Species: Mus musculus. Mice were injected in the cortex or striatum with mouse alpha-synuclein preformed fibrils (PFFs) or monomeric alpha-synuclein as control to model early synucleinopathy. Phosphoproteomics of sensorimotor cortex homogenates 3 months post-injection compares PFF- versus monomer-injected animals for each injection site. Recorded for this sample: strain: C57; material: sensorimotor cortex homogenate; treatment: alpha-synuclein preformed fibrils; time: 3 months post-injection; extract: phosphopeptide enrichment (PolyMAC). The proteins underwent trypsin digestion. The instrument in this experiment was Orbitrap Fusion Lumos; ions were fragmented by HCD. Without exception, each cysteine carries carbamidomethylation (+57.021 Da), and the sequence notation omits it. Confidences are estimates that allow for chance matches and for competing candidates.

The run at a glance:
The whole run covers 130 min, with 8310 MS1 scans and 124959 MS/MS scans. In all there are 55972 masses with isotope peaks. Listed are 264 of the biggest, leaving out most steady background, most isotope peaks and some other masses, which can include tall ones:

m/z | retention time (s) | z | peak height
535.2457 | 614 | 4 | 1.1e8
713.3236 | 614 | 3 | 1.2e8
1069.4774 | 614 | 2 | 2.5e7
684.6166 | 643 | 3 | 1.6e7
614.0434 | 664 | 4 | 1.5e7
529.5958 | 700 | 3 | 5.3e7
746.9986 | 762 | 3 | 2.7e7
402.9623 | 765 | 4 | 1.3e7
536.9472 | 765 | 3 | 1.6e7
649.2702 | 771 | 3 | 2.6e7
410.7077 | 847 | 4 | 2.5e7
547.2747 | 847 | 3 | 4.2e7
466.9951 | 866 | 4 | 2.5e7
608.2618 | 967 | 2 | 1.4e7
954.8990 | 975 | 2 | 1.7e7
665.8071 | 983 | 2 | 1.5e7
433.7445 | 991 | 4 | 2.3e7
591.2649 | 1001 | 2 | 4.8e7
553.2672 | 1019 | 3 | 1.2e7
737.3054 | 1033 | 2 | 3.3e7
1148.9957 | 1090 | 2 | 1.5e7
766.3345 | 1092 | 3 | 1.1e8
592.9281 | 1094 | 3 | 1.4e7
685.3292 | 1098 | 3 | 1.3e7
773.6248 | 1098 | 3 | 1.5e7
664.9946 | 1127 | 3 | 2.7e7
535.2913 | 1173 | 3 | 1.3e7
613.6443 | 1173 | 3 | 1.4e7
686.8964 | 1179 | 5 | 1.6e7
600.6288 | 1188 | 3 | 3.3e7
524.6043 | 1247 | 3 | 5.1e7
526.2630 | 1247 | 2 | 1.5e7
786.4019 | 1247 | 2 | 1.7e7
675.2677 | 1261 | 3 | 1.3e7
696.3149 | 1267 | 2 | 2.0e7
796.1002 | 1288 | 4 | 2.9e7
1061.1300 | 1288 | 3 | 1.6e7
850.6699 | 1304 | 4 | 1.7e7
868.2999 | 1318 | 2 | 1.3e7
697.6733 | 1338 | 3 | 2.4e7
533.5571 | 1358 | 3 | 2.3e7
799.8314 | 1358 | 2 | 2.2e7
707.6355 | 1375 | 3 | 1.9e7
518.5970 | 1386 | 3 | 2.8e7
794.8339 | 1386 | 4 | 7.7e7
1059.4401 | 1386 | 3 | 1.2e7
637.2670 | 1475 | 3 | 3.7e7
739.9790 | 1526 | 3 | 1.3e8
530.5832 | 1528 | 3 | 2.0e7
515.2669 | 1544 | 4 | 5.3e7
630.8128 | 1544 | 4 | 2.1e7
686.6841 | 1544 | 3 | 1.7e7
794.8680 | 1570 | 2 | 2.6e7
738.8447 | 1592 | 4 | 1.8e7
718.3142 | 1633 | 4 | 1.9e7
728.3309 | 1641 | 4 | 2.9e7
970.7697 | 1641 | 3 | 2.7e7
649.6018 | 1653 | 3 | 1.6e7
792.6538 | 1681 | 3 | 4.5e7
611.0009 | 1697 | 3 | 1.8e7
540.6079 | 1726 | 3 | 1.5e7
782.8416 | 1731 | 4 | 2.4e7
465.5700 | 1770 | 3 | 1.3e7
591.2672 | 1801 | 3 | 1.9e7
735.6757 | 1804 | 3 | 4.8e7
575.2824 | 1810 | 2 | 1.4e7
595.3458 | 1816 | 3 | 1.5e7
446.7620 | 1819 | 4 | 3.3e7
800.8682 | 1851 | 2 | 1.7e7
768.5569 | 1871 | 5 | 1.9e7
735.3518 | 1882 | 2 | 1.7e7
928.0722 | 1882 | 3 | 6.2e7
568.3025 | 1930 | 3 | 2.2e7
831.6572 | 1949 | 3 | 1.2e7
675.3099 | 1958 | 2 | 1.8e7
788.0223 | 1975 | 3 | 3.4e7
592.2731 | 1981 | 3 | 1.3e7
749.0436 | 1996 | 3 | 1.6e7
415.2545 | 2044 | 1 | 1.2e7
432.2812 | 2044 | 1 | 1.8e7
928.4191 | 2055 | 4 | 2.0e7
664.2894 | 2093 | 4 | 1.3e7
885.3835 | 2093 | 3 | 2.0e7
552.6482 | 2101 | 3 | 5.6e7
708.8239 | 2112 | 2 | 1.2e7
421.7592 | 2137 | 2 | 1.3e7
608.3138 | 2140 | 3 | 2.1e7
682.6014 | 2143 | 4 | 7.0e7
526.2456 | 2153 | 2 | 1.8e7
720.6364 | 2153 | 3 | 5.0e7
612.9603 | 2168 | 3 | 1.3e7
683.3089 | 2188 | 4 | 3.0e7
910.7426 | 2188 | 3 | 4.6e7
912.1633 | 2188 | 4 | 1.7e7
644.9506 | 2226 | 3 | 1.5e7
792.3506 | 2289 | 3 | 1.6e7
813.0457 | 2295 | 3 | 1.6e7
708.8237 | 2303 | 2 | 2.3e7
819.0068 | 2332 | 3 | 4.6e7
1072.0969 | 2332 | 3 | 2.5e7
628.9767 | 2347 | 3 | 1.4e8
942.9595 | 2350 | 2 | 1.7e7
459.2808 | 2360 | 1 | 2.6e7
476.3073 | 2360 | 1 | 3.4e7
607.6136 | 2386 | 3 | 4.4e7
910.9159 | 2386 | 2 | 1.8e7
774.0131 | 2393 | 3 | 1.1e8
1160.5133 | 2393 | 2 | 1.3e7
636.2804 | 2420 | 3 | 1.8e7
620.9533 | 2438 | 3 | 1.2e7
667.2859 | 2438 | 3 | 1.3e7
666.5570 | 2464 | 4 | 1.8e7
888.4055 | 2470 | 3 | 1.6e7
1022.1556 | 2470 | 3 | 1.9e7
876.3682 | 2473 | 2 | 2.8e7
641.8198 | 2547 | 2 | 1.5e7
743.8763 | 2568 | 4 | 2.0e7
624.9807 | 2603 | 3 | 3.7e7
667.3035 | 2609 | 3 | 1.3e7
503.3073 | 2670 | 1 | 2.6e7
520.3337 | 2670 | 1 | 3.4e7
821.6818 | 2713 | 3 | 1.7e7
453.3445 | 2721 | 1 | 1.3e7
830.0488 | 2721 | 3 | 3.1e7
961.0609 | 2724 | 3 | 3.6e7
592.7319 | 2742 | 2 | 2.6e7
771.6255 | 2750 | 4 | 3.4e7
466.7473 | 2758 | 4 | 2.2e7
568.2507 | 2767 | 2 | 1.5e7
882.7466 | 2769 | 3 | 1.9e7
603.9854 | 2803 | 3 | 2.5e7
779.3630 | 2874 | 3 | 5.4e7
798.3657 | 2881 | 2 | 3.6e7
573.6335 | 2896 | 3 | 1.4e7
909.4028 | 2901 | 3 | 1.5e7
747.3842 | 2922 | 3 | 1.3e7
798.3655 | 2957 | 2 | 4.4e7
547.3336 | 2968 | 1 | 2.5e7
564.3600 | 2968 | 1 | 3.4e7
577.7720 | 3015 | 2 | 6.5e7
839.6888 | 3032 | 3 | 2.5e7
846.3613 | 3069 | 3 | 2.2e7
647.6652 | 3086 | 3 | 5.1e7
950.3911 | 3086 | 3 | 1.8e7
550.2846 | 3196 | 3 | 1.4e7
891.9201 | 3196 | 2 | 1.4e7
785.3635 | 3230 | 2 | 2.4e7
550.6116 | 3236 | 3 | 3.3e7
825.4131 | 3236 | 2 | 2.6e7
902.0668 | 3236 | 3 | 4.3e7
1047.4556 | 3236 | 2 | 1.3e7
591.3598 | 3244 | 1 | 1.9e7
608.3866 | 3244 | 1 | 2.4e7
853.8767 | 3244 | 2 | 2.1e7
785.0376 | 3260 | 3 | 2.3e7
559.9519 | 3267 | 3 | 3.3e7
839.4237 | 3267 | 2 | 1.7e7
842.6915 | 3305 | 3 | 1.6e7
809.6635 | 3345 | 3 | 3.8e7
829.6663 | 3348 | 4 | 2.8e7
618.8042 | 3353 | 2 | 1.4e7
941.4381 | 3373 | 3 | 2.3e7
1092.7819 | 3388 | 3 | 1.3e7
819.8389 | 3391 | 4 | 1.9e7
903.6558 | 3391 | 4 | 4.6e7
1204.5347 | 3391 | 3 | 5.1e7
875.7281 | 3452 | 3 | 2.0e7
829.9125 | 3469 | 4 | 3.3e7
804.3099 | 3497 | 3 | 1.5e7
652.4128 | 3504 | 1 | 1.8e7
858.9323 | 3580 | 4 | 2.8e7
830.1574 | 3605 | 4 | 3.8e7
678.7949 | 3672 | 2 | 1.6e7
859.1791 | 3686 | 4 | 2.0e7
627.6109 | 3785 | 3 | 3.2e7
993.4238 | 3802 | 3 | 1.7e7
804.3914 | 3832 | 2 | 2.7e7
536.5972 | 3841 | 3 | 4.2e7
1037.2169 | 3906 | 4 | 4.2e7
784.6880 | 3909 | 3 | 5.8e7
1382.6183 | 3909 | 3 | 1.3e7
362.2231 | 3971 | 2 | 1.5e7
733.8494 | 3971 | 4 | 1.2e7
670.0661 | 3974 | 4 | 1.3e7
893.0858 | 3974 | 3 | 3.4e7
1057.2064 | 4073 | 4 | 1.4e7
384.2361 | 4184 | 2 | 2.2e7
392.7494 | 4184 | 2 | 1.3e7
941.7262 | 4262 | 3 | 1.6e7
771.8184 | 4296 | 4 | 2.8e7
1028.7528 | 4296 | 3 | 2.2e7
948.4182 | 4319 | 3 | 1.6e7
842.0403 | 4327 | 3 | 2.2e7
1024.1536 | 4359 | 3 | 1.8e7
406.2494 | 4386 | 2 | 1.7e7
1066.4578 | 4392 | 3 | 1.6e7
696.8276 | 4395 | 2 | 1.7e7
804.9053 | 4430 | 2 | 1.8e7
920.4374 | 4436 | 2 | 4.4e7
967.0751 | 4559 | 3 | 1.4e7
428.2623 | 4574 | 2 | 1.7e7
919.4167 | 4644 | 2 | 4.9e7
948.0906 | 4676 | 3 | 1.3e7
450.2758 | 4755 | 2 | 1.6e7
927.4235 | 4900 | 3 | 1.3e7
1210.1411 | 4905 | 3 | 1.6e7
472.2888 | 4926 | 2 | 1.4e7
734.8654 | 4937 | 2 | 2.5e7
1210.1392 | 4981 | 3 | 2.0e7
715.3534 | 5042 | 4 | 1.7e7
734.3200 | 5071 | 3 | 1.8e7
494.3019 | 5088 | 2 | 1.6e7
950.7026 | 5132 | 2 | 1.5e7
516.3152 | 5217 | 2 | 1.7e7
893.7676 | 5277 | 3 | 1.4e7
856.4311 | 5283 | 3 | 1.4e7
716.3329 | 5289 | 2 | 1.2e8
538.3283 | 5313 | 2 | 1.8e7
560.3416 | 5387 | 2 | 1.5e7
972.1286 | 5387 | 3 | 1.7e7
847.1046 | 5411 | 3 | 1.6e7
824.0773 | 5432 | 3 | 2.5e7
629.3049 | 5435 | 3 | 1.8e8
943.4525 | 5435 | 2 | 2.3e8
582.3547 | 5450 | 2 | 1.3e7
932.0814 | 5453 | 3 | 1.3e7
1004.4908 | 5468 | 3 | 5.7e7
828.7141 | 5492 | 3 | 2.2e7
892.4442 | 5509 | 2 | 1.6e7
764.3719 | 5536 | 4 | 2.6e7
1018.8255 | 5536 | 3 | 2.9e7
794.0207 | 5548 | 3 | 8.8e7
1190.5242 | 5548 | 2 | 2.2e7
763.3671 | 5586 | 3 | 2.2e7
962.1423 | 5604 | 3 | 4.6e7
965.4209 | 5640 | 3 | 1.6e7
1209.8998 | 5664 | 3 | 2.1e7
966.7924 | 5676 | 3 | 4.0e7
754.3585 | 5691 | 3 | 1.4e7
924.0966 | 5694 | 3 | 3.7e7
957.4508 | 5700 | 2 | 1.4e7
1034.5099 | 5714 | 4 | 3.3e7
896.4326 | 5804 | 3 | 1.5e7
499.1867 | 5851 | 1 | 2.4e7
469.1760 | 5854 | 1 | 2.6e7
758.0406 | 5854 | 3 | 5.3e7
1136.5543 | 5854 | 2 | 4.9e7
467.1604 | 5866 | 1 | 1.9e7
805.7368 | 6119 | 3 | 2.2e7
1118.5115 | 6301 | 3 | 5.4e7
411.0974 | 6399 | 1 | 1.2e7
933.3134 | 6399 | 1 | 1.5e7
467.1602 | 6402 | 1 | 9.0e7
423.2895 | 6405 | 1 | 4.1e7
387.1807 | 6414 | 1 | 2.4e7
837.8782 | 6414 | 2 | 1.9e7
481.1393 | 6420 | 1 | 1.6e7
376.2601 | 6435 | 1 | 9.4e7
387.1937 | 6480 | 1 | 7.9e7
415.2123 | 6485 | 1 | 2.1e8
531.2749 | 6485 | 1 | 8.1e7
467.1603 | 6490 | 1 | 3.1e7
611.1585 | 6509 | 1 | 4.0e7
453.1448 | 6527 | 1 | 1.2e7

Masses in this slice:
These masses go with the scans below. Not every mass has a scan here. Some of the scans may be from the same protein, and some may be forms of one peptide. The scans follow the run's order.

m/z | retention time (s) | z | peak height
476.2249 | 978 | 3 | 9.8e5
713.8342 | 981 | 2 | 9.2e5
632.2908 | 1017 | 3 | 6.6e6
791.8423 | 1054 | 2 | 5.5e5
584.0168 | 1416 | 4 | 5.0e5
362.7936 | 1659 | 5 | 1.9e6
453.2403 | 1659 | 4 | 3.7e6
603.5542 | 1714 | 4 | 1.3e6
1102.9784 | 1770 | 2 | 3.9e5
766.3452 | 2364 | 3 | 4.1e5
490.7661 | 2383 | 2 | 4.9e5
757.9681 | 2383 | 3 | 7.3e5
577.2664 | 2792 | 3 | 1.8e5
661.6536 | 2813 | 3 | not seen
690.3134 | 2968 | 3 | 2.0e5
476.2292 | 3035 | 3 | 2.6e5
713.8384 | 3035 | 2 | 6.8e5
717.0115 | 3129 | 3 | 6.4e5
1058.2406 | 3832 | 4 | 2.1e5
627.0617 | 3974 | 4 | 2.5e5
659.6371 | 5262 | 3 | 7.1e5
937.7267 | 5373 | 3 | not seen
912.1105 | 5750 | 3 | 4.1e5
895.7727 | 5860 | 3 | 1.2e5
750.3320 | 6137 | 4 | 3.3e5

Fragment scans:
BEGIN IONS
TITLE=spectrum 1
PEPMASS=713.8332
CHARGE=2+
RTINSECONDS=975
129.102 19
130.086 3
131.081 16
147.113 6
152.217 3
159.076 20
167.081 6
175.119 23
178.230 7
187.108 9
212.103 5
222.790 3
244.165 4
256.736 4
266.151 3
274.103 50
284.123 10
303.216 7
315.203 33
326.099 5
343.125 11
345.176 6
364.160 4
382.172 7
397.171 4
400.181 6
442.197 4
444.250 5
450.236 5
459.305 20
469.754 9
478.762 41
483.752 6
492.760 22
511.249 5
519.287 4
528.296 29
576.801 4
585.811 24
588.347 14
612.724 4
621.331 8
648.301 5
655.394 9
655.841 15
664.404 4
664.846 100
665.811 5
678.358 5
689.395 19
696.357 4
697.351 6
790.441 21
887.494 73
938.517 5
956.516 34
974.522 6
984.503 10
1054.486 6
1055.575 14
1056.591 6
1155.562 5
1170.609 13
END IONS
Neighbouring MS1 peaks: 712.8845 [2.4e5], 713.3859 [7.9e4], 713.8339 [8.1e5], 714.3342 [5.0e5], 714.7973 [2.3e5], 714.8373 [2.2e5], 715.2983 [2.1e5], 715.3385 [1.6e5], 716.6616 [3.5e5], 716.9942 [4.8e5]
Top candidate: SADVS(ph)PTTEGVKR
P(correct): 99%
Explained peaks: 175.119 (y1), 303.216 (y2), 459.305 (y4), 588.347 (y5), 689.395 (y6), 790.441 (y7), 887.494 (y8), 444.250 (y8^2), 1054.486 (y9), 159.076 (b2), 274.103 (b3), 956.516 (y9-98), 478.762 (y9-98^2), 1055.575 (y10-98), 528.296 (y10-98^2), 1170.609 (y11-98), 585.811 (y11-98^2), 621.331 (y12-98^2), 442.197 (b5-98), 131.081 (a2), 664.846 (prec-98^2)

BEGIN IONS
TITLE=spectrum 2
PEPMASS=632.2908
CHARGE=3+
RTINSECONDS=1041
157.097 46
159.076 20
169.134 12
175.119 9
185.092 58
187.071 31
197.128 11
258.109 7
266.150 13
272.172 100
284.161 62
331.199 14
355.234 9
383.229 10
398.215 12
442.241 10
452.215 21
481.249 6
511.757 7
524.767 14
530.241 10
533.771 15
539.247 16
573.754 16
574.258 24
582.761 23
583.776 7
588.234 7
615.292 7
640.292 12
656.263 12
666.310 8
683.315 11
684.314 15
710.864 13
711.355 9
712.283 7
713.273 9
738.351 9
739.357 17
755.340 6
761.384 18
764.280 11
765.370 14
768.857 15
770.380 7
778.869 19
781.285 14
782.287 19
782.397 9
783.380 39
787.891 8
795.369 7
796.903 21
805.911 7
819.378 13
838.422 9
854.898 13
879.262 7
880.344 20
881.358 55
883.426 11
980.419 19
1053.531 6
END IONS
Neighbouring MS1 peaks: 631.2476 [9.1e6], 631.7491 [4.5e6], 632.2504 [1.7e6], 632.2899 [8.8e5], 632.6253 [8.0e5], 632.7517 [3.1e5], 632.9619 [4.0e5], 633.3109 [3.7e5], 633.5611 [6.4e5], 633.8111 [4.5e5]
Top candidate: GEATAERPGEAAVASS(ph)PSK
P(correct): 70%
Lower-ranked matches: GEATAERPGEAAVAS(ph)SPSK [15%]; GEATAERPGEAAVASSPS(ph)K [5%]
The fragments leave the site open.
Explained peaks for the leading candidate: 331.199 (y3), 656.263 (y6), 755.340 (y7), 768.857 (y15^2), 819.378 (y16^2), 854.898 (y17^2), 187.071 (b2), 258.109 (b3), 157.097 (y3-18^2), 770.380 (y16-98^2), 805.911 (y17-98^2), 795.369 (b8-17), 159.076 (a2)

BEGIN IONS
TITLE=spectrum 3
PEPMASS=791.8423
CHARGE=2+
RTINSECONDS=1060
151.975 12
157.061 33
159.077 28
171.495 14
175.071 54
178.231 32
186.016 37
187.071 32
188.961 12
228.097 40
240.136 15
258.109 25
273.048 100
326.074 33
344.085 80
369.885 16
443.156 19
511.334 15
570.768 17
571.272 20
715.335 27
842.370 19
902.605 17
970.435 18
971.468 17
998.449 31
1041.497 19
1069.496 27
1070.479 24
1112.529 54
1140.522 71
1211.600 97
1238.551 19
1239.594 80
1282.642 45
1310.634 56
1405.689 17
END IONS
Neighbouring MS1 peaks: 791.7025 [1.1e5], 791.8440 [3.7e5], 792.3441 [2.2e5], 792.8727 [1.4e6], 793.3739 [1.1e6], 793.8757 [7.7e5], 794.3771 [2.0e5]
Top candidate: GEATAERPGEAAVASS(ph)
P(correct): 80%
Lower-ranked matches: GEATAERPGEAAVAS(ph)S [20%]
The fragments leave the site open.
Explained peaks for the leading candidate: 186.016 (y1), 273.048 (y2), 344.085 (y3), 443.156 (y4), 187.071 (b2), 258.109 (b3), 715.335 (b7), 998.449 (b10), 1069.496 (b11), 1140.522 (b12), 570.768 (b12^2), 1239.594 (b13), 1310.634 (b14), 175.071 (y2-98), 326.074 (y3-18), 159.077 (a2), 1041.497 (a11), 1112.529 (a12), 1211.600 (a13), 1282.642 (a14), 571.272 (b12^2+i)

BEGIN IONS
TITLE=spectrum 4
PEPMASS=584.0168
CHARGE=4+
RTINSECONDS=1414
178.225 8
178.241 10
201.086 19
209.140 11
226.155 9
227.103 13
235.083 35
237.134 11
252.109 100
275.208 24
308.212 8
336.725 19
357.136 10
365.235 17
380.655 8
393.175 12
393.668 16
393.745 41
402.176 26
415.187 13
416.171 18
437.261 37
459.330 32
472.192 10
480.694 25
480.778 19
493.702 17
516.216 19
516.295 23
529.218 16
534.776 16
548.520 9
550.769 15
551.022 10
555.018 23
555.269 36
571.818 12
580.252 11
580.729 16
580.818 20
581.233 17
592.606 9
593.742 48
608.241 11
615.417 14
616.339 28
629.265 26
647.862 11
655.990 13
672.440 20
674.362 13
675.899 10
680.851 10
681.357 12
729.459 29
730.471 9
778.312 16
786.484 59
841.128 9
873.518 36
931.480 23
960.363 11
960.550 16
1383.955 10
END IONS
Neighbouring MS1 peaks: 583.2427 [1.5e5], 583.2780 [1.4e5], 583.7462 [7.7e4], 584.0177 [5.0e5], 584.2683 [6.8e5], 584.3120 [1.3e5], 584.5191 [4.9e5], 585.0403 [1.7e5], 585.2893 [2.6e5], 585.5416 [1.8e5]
Top candidate: NHPGSDTS(ph)PEAEASSGGGGVALKK
P(correct): 65%
Lower-ranked matches: NHPGSDT(ph)SPEAEASSGGGGVALKK [30%]
The fragments leave the site open.
Explained peaks for the leading candidate: 275.208 (y2), 459.330 (y4), 615.417 (y6), 308.212 (y6^2), 672.440 (y7), 336.725 (y7^2), 729.459 (y8), 365.235 (y8^2), 786.484 (y9), 393.745 (y9^2), 873.518 (y10), 437.261 (y10^2), 960.550 (y11), 480.778 (y11^2), 516.295 (y12^2), 580.818 (y13^2), 616.339 (y14^2), 680.851 (y15^2), 252.109 (b2), 608.241 (b6), 571.818 (y13-18^2), 235.083 (b2-17), 778.312 (b8-98), 580.252 (a6), 201.086 (int. EA), 227.103 (int. PE), 681.357 (y15^2+i)

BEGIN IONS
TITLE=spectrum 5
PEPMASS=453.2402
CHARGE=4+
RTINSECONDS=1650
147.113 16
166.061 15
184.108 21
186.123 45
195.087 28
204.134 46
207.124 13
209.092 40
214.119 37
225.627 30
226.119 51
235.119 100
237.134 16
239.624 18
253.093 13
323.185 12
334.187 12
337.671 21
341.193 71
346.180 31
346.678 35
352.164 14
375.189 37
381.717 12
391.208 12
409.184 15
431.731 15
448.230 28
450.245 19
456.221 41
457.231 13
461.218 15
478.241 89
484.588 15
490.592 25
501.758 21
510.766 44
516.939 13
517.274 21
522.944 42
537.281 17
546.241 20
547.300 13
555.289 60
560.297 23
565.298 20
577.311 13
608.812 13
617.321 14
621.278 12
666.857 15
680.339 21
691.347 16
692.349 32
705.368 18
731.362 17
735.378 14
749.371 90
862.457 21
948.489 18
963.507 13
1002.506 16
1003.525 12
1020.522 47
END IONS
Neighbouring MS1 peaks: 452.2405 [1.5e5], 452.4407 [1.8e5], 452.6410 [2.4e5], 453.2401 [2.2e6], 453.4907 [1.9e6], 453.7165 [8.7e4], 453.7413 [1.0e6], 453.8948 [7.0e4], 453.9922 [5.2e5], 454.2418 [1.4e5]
Top candidate: DKPHVNVGTIGHVDHGK
P(correct): 99%
Explained peaks: 147.113 (y1), 204.134 (y2), 341.193 (y3), 456.221 (y4), 555.289 (y5), 692.349 (y6), 346.678 (y6^2), 749.371 (y7), 375.189 (y7^2), 862.457 (y8), 431.731 (y8^2), 963.507 (y9), 1020.522 (y10), 510.766 (y10^2), 560.297 (y11^2), 617.321 (y12^2), 666.857 (y13^2), 522.944 (y15^3), 478.241 (b4), 239.624 (b4^2), 577.311 (b5), 691.347 (b6), 346.180 (b6^2), 948.489 (b9), 735.378 (b14^2), 490.592 (b14^3), 186.123 (y2-18), 323.185 (y3-18), 537.281 (y5-18), 731.362 (y7-18), 1002.506 (y10-18), 501.758 (y10-18^2), 608.812 (y12-17^2), 226.119 (b2-18), 461.218 (b4-17), 450.245 (a4), 195.087 (int. GH), 207.124 (int. PH-28), 214.119 (int. VN), 235.119 (int. PH), 237.134 (int. HV), 253.093 (int. DH), 334.187 (int. PHV), 352.164 (int. HVD), 409.184 (int. GHVD), 448.230 (int. PHVN), 547.300 (int. PHVNV)

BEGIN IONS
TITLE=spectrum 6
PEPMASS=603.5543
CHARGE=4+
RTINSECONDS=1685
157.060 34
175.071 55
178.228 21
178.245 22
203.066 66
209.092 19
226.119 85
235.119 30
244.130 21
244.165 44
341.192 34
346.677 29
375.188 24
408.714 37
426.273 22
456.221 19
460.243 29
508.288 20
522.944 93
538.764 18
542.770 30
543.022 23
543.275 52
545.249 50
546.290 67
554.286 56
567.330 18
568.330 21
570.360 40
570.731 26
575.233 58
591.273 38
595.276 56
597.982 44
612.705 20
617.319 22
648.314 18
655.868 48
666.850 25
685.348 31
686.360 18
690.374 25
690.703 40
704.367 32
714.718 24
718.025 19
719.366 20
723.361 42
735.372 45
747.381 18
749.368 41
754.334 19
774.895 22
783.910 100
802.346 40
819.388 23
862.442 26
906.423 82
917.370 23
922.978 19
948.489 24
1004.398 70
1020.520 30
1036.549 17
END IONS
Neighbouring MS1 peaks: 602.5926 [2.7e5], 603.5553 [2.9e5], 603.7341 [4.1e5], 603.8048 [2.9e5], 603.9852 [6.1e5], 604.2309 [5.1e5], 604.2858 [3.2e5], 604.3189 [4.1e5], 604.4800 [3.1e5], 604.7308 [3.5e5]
Top candidate: TY(ph)VRDKPHVNVGTIGHVDHGK isolated at M+2
P(correct): 55%
Lower-ranked matches: T(ph)YVRDKPHVNVGTIGHVDHGK isolated at M+2 [40%]
The fragments leave the site open.
Explained peaks for the leading candidate: 341.192 (y3), 456.221 (y4), 346.677 (y6^2), 749.368 (y7), 375.188 (y7^2), 862.442 (y8), 1020.520 (y10), 617.319 (y12^2), 666.850 (y13^2), 735.372 (y14^2), 783.910 (y15^2), 522.944 (y15^3), 554.286 (b14^3), 774.895 (y15-18^2)

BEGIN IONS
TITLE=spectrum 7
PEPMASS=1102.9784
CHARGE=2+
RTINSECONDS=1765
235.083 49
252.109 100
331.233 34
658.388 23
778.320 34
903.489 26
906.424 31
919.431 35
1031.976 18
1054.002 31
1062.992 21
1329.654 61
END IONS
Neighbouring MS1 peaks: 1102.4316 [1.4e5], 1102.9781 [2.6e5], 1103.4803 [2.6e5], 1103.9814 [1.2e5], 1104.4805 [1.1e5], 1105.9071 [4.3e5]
Top candidate: NHPGSDTS(ph)PEAEASSGGGGVALK
P(correct): 50%
Lower-ranked matches: NHPGS(ph)DTSPEAEASSGGGGVALK [10%]; other [40%]
The fragments leave the site open.
Explained peaks for the leading candidate: 331.233 (y3), 658.388 (y8), 903.489 (y11), 1329.654 (y15), 252.109 (b2), 235.083 (b2-17)

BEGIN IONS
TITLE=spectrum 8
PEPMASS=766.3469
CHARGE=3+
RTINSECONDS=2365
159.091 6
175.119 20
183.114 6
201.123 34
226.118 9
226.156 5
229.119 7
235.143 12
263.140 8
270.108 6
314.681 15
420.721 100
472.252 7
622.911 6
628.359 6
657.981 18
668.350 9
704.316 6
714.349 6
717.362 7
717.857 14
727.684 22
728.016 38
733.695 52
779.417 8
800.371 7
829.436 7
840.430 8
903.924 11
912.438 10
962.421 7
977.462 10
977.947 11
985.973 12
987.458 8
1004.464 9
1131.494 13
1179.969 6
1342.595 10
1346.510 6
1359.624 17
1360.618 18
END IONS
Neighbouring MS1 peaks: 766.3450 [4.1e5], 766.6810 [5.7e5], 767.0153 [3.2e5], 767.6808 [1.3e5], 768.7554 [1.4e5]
Top candidate: EVFGETLNES(ph)RDPDRAPER
P(correct): 65%
Lower-ranked matches: EVFGET(ph)LNESRDPDRAPER [20%]
The fragments leave the site open.
Explained peaks for the leading candidate: 175.119 (y1), 472.252 (y4), 628.359 (y5), 314.681 (y5^2), 840.430 (y7), 420.721 (y7^2), 704.316 (y11^2), 229.119 (b2), 912.438 (y16-98^2), 985.973 (y17-98^2), 1359.624 (b12-98), 201.123 (a2), 733.695 (prec-98^3), 1360.618 (b12-98+i)

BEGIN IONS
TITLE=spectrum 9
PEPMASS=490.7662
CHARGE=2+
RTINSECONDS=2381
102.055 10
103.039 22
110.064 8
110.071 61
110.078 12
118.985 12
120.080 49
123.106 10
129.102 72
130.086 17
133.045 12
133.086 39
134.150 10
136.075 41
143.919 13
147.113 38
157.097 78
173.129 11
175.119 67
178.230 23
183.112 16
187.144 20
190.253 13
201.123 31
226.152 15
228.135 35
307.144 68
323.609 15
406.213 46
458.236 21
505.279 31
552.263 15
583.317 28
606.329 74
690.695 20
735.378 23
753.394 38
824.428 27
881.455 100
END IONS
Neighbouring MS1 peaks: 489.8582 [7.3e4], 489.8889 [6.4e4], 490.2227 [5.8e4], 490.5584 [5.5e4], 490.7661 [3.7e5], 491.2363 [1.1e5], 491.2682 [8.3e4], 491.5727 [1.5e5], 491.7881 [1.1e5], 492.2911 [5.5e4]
Top candidate: VGAFTVVCK
P(correct): 99%
Explained peaks: 147.113 (y1), 307.144 (y2), 406.213 (y3), 505.279 (y4), 606.329 (y5), 753.394 (y6), 824.428 (y7), 881.455 (y8), 157.097 (b2), 228.135 (b3), 130.086 (y1-17), 735.378 (y6-18), 458.236 (b5-18), 129.102 (a2), 173.129 (int. TV-28), 183.112 (int. TV-18), 201.123 (int. TV), 120.080 (immonium F), 133.045 (immonium C(cam))

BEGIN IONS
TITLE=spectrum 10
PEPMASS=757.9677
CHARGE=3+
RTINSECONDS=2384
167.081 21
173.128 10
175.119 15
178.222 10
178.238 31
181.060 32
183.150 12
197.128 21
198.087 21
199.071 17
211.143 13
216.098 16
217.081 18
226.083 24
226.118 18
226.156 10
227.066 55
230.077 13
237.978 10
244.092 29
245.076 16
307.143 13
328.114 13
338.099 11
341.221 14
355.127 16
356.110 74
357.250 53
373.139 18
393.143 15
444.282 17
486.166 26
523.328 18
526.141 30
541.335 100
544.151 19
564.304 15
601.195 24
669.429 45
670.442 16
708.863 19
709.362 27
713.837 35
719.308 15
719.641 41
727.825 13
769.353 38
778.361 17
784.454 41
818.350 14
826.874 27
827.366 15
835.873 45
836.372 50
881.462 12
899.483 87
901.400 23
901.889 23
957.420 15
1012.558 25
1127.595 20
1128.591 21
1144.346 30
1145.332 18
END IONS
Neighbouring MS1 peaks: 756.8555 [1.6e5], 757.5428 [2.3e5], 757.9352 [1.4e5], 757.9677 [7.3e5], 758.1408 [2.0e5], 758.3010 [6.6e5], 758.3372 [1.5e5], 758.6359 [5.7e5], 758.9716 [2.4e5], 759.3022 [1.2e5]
Top candidate: QDEMDES(ph)DDDLDDKPSPIK
P(correct): 99%
Explained peaks: 357.250 (y3), 444.282 (y4), 541.335 (y5), 669.429 (y6), 784.454 (y7), 899.483 (y8), 1012.558 (y9), 1127.595 (y10), 564.304 (y10^2), 244.092 (b2), 373.139 (b3), 523.328 (y5-18), 713.837 (y13-98^2), 778.361 (y14-98^2), 818.350 (y14-18^2), 835.873 (y15-98^2), 901.400 (y16-98^2), 226.083 (b2-18), 227.066 (b2-17), 355.127 (b3-18), 356.110 (b3-17), 486.166 (b4-18), 601.195 (b5-18), 216.098 (a2), 183.150 (int. PI-28), 211.143 (int. PI), 217.081 (int. DE-28), 226.156 (int. KP), 245.076 (int. DE), 836.372 (y15-98^2+i), 1128.591 (y10+i)

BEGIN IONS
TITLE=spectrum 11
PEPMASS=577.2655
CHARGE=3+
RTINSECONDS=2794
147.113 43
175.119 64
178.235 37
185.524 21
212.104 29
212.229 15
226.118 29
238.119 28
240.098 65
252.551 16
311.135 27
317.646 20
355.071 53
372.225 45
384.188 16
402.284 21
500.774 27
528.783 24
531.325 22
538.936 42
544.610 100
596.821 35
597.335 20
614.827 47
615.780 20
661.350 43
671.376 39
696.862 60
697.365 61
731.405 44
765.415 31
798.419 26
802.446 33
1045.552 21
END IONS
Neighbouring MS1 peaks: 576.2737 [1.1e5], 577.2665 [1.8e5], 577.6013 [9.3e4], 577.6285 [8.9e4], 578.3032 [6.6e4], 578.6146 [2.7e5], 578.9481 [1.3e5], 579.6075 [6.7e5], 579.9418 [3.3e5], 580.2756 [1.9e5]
Top candidate: (ac)-S(ph)QAEFDKAAEEVKR
P(correct): 99%
Explained peaks: 175.119 (y1), 402.284 (y3), 531.325 (y4), 731.405 (y6), 802.446 (y7), 1045.552 (y9), 596.821 (y10^2), 661.350 (y11^2), 696.862 (y12^2), 240.098 (b2-98), 311.135 (b3-98), 544.610 (prec-98^3), 697.365 (y12^2+i)

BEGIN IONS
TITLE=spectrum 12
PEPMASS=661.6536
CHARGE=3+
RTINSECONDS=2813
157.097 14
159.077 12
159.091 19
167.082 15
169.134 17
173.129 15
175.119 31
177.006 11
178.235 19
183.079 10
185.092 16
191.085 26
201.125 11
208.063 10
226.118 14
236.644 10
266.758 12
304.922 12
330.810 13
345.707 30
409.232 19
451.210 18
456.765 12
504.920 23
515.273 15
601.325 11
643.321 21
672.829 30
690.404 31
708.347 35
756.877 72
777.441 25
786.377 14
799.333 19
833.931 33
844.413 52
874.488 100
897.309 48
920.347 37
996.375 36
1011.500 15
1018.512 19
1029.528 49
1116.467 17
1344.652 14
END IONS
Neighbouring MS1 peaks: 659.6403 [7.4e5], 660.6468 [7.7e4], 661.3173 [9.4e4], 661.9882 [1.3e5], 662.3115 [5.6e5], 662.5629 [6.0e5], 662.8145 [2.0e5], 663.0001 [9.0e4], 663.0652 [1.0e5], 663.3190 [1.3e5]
Top candidate: RQSS(ph)QDDVLPSPALPHR
P(correct): 45%
Lower-ranked matches: RQS(ph)SQDDVLPSPALPHR [45%]
The fragments leave the site open.
Explained peaks for the leading candidate: 175.119 (y1), 409.232 (y3), 690.404 (y6), 345.707 (y6^2), 777.441 (y7), 874.488 (y8), 897.309 (b7), 996.375 (b8), 799.333 (b7-98)

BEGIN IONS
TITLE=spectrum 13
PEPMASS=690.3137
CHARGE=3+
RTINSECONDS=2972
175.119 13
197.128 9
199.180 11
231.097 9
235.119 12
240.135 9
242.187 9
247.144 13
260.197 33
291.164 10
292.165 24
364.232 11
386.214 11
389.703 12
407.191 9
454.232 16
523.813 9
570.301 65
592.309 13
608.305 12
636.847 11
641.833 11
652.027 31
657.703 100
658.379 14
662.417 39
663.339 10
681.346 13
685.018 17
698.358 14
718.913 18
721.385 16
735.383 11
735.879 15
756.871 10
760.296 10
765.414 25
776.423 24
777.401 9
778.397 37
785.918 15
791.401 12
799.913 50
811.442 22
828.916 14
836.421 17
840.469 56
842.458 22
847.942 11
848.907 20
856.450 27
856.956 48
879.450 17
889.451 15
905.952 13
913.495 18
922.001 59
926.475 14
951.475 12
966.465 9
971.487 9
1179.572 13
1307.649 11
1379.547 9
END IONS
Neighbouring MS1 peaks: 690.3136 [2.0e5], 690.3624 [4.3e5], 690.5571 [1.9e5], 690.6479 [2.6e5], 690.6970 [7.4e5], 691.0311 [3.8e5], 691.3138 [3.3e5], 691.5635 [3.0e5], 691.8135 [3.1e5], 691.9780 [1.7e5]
Top candidate: unassigned

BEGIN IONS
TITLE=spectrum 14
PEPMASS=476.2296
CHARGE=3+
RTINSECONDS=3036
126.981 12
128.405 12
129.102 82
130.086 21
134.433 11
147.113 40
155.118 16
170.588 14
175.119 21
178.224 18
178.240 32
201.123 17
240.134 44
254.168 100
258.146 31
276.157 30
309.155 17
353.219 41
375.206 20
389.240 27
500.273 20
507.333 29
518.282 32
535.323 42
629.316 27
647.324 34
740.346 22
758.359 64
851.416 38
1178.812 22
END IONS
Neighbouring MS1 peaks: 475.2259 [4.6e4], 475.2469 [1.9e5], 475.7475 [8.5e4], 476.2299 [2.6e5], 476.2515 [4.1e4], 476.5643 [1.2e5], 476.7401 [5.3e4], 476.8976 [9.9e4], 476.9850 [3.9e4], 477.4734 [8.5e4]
Top candidate: EKLS(ph)IEEELEK
P(correct): 99%
Explained peaks: 147.113 (y1), 276.157 (y2), 389.240 (y3), 518.282 (y4), 647.324 (y5), 258.146 (b2), 129.102 (y1-18), 130.086 (y1-17), 500.273 (y4-18), 629.316 (y5-18), 758.359 (y6-18), 240.134 (b2-18), 353.219 (b3-18)

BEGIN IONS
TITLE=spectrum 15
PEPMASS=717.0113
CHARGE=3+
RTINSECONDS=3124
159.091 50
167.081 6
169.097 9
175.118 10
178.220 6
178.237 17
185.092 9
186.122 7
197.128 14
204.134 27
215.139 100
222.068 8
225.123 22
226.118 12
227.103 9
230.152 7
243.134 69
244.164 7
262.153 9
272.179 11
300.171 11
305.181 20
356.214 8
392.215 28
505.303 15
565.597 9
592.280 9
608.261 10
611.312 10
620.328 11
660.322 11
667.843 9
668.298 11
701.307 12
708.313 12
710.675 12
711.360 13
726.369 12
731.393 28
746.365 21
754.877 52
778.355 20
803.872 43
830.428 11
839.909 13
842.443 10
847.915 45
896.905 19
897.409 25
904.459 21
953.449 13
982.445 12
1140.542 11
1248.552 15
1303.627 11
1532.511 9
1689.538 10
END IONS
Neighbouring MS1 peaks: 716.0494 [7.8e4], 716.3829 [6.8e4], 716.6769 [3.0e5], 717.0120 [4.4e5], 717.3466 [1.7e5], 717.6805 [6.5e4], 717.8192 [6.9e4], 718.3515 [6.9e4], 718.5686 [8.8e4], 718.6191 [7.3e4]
Top candidate: ELLWSAEHRS(ph)QPELSTGK isolated at M+1
P(correct): 75%
Lower-ranked matches: ELLWS(ph)AEHRSQPELSTGK isolated at M+1 [25%]
The fragments leave the site open.
Explained peaks for the leading candidate: 204.134 (y2), 305.181 (y3), 392.215 (y4), 505.303 (y5), 731.393 (y7), 803.872 (y14^2), 896.905 (y15^2), 953.449 (y16^2), 243.134 (b2), 356.214 (b3), 186.122 (y2-18), 711.360 (y13-98^2), 754.877 (y14-98^2), 847.915 (y15-98^2), 904.459 (y16-98^2), 225.123 (b2-18), 611.312 (b5-18), 215.139 (a2), 710.675 (prec-18^3), 226.118 (int. QP), 227.103 (int. PE), 300.171 (int. LW), 159.091 (immonium W), 897.409 (y15^2+i)

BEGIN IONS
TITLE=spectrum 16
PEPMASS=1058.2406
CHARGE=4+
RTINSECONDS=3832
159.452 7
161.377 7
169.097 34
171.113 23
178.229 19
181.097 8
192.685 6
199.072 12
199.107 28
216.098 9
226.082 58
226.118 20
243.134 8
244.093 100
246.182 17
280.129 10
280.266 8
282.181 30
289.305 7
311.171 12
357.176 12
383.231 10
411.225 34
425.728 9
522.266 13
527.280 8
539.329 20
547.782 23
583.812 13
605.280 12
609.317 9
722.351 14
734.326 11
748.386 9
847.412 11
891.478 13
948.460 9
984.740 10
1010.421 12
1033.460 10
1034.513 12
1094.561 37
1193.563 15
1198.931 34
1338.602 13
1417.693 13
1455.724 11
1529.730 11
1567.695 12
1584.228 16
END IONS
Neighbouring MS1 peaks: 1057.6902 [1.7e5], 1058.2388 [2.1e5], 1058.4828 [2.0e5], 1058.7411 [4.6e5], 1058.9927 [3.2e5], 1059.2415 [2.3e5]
Top candidate: ENIPT(ph)PALEPQTTVIHNPDGNKESTESSNTTIEDEDVK
P(correct): 15%
Lower-ranked matches: ENIPTPALEPQTTVIHNPDGNKES(ph)TESSNTTIEDEDVK [10%]; ENIPTPALEPQTTVIHNPDGNKESTESS(ph)NTTIEDEDVK [5%]; ENIPTPALEPQTTVIHNPDGNKESTES(ph)SNTTIEDEDVK [5%]; other [65%]
The fragments leave the site open.
Explained peaks for the leading candidate: 246.182 (y2), 605.280 (y5), 734.326 (y6), 847.412 (y7), 948.460 (y8), 1567.695 (y14), 244.093 (b2), 357.176 (b3), 1033.460 (y19-17^2), 1584.228 (y29-18^2), 226.082 (b2-18), 216.098 (a2), 282.181 (int. PAL), 411.225 (int. PALE), 527.280 (int. PQTTV)

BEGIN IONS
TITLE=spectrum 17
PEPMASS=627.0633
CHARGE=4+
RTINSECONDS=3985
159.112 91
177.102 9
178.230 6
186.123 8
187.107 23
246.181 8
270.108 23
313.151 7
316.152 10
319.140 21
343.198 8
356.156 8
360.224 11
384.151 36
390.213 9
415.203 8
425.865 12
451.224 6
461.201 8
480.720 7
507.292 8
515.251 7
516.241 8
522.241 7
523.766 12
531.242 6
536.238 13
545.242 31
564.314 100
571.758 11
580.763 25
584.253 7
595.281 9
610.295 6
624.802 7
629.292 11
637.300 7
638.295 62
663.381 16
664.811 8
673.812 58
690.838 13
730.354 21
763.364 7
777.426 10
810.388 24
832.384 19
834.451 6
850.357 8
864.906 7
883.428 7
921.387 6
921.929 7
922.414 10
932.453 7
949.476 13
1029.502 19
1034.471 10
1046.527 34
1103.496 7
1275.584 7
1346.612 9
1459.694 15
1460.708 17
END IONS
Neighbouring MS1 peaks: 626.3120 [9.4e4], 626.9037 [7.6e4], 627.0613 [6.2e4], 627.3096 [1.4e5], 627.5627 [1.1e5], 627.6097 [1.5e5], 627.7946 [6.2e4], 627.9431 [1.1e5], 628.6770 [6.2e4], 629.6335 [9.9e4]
Top candidate: unassigned

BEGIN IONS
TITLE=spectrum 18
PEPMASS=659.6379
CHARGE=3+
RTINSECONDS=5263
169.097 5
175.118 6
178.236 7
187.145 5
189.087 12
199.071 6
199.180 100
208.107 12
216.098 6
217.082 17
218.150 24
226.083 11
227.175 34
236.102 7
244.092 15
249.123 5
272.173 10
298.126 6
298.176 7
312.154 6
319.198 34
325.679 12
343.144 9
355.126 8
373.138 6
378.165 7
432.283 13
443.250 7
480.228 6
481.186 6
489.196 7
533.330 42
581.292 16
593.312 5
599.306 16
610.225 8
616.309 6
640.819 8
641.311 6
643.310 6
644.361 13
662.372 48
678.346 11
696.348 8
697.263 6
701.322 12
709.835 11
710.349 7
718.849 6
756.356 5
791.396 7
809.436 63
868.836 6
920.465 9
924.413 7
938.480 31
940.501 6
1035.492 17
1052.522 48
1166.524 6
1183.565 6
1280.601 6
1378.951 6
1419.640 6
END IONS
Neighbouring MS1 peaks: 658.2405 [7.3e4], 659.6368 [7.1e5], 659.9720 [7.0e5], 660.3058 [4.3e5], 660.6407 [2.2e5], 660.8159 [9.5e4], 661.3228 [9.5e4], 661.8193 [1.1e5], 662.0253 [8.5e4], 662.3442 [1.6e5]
Top candidate: LISESS(ph)PMNEFETLTAK
P(correct): 70%
Lower-ranked matches: LISES(ph)SPMNEFETLTAK [25%]
The fragments leave the site open.
Explained peaks for the leading candidate: 218.150 (y2), 319.198 (y3), 432.283 (y4), 533.330 (y5), 662.372 (y6), 809.436 (y7), 938.480 (y8), 1052.522 (y9), 1183.565 (y10), 640.819 (y11^2), 227.175 (b2), 443.250 (b4), 644.361 (y6-18), 920.465 (y8-18), 1035.492 (y9-17), 718.849 (y13-98^2), 599.306 (b6-98), 199.180 (a2), 189.087 (int. SE-28), 199.071 (int. SE-18), 216.098 (int. NE-28), 217.082 (int. SE), 226.083 (int. NE-18), 244.092 (int. NE), 343.144 (int. PMN), 378.165 (int. FET)

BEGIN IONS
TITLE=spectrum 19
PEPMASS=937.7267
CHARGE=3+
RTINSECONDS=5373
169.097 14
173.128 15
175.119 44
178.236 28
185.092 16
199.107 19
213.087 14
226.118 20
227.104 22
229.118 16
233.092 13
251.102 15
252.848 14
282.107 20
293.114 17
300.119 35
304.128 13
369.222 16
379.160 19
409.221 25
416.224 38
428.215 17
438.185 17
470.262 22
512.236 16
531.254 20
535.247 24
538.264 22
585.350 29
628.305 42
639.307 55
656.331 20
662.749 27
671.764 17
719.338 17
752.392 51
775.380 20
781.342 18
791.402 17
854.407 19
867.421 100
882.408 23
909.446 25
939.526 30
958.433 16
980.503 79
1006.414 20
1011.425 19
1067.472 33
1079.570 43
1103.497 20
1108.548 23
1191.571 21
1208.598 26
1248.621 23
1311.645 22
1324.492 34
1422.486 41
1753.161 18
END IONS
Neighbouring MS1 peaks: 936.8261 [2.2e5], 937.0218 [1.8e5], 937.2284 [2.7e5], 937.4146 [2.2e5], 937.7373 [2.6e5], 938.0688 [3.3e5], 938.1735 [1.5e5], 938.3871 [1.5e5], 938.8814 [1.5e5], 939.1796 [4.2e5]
Top candidate: PPPQDYES(ph)DDESYEVLDLTEYAR
P(correct): 50%
Lower-ranked matches: PPPQDY(ph)ESDDESYEVLDLTEYAR [25%]; PPPQDYESDDES(ph)YEVLDLTEYAR [20%]; PPPQDYESDDESY(ph)EVLDLTEYAR [5%]
The fragments leave the site open.
Explained peaks for the leading candidate: 175.119 (y1), 409.221 (y3), 538.264 (y4), 639.307 (y5), 752.392 (y6), 867.421 (y7), 980.503 (y8), 1079.570 (y9), 1208.598 (y10), 535.247 (b5), 1191.571 (y10-17), 1422.486 (b12-18)

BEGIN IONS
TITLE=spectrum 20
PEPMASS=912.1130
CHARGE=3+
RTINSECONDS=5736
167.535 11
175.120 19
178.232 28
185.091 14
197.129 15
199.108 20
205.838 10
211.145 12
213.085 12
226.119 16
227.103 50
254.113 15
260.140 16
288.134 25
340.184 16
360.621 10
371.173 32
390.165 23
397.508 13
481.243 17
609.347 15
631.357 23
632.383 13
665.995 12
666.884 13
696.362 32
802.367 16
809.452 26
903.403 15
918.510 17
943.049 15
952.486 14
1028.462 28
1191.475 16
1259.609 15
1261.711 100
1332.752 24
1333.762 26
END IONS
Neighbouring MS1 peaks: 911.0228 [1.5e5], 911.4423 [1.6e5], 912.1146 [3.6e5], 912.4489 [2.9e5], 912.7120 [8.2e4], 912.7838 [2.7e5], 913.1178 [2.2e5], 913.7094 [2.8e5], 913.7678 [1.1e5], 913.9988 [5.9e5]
Top candidate: TWTLCGT(ph)PEYLAPEIILSKGYNK
P(correct): 65%
Lower-ranked matches: TWT(ph)LCGTPEYLAPEIILSKGYNK [20%]; other [15%]
The fragments leave the site open.
Explained peaks for the leading candidate: 481.243 (y4), 609.347 (y5), 696.362 (y6), 809.452 (y7), 1261.711 (y11), 631.357 (y11^2), 1332.752 (y12), 666.884 (y12^2), 288.134 (b2), 371.173 (b3-18), 802.367 (b7-98), 1028.462 (b9-98), 260.140 (a2), 199.108 (int. PE-28), 227.103 (int. PE), 340.184 (int. PEI), 390.165 (int. PEY), 1333.762 (y12+i)

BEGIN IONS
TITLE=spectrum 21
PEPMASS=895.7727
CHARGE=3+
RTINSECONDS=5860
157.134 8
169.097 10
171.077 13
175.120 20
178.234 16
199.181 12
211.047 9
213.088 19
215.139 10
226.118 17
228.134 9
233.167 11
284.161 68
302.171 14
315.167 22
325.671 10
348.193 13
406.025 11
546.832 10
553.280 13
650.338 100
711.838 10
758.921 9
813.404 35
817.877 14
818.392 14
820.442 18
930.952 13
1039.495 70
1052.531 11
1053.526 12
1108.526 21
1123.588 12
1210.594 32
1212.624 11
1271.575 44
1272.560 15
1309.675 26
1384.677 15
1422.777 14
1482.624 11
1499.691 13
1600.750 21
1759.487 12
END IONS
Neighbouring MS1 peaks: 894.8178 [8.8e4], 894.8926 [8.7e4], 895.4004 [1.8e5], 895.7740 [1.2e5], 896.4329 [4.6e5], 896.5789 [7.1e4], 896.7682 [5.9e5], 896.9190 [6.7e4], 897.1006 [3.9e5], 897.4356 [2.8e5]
Top candidate: LATPTY(ph)GDLNHLVSATMSGVTTSLR
P(correct): 50%
Lower-ranked matches: LAT(ph)PTYGDLNHLVSATMSGVTTSLR [25%]; LATPT(ph)YGDLNHLVSATMSGVTTSLR [10%]
The fragments leave the site open.
Explained peaks for the leading candidate: 175.120 (y1), 820.442 (y8), 1052.531 (y10), 1123.588 (y11), 1210.594 (y12), 1309.675 (y13), 1422.777 (y14), 553.280 (y11-18^2), 157.134 (a2), 1053.526 (y10+i)

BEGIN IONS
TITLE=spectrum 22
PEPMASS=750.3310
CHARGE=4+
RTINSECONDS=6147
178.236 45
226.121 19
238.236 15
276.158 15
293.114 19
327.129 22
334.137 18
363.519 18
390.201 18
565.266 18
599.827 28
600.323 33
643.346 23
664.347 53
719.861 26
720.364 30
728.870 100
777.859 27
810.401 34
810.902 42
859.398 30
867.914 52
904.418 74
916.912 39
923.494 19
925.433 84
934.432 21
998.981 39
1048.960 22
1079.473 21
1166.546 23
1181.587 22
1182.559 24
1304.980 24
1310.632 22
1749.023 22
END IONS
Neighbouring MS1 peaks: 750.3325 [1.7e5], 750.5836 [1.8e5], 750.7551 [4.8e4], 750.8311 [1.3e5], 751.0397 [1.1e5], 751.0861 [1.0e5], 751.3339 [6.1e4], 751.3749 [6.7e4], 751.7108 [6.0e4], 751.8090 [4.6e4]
Top candidate: FKGPGDTSNFDDYEEEEIRVS(ph)INEK
P(correct): 90%
Explained peaks: 276.158 (y2), 390.201 (y3), 925.433 (y7), 777.859 (y12^2), 859.398 (y13^2), 916.912 (y14^2), 904.418 (b9), 327.129 (y5-17^2), 599.827 (y10-98^2), 664.347 (y11-98^2), 728.870 (y12-98^2), 810.401 (y13-98^2), 867.914 (y14-98^2), 998.981 (y16-98^2), 293.114 (int. YE), 600.323 (y10-98^2+i), 810.902 (y13-98^2+i)

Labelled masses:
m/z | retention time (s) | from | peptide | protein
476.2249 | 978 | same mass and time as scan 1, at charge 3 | SADVS(ph)PTTEGVKR | Trim2
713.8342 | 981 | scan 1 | SADVS(ph)PTTEGVKR | Trim2
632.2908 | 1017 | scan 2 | GEATAERPGEAAVASS(ph)PSK (site uncertain) | Marcks
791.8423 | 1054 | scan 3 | GEATAERPGEAAVASS(ph) (site uncertain) | Marcks
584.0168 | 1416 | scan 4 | NHPGSDTS(ph)PEAEASSGGGGVALKK (site uncertain) | Slc7a8
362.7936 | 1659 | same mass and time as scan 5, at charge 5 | DKPHVNVGTIGHVDHGK | Tufm
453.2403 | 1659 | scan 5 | DKPHVNVGTIGHVDHGK | Tufm
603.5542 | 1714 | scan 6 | TY(ph)VRDKPHVNVGTIGHVDHGK isolated at M+2 (site uncertain) | Tufm
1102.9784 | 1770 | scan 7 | NHPGSDTS(ph)PEAEASSGGGGVALK (only a guess) | Slc7a8, if the peptide is right
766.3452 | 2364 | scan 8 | EVFGETLNES(ph)RDPDRAPER (site uncertain) | Kctd16
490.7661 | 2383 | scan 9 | VGAFTVVCK | Got2
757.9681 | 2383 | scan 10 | QDEMDES(ph)DDDLDDKPSPIK | Asap1
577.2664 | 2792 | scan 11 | (ac)-S(ph)QAEFDKAAEEVKR | Dbi
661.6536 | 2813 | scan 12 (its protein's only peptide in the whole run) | RQSS(ph)QDDVLPSPALPHR (site uncertain) | Cacna1d (rests on one peptide)
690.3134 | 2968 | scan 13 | unassigned | -
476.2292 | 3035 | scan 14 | EKLS(ph)IEEELEK | Kctd16
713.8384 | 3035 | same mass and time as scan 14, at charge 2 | EKLS(ph)IEEELEK | Kctd16
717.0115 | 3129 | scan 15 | ELLWSAEHRS(ph)QPELSTGK isolated at M+1 (site uncertain) | Pex5l
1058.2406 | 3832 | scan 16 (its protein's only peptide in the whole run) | ENIPT(ph)PALEPQTTVIHNPDGNKESTESSNTTIEDEDVK (only a guess) | Camk2d, if the peptide is right (rests on one peptide)
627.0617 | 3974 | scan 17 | unassigned | -
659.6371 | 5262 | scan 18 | LISESS(ph)PMNEFETLTAK (site uncertain) | Kif21a
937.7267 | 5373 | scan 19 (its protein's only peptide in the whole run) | PPPQDYES(ph)DDESYEVLDLTEYAR (site uncertain) | Fundc1 (rests on one peptide)
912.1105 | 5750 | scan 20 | TWTLCGT(ph)PEYLAPEIILSKGYNK (site uncertain) | Prkaca (or a close relative)
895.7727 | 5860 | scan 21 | LATPTY(ph)GDLNHLVSATMSGVTTSLR (site uncertain) | Tubb3
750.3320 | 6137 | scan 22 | FKGPGDTSNFDDYEEEEIRVS(ph)INEK | Prkaca

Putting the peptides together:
- Scans 2 and 3: 2 peptides of Myristoylated alanine-rich C-kinase substrate (Marcks, P26645). These scans cover residues 12-30 of its 309 residues.
- Scans 5 and 6: 2 peptides of Elongation factor Tu, mitochondrial (Tufm, Q8BFR5). These scans cover residues 50-70 of its 452 residues.
- Scans 8 and 14: 2 peptides of BTB/POZ domain-containing protein KCTD16 (Kctd16, Q5DTY9). These scans cover residues 203-221 and 386-396 of its 427 residues.
- Scans 20 and 22: 2 peptides of cAMP-dependent protein kinase catalytic subunit alpha (Prkaca, P05132). These scans cover residues 196-218 and 319-343 of its 351 residues. 1 of the peptides could also come from a close relative.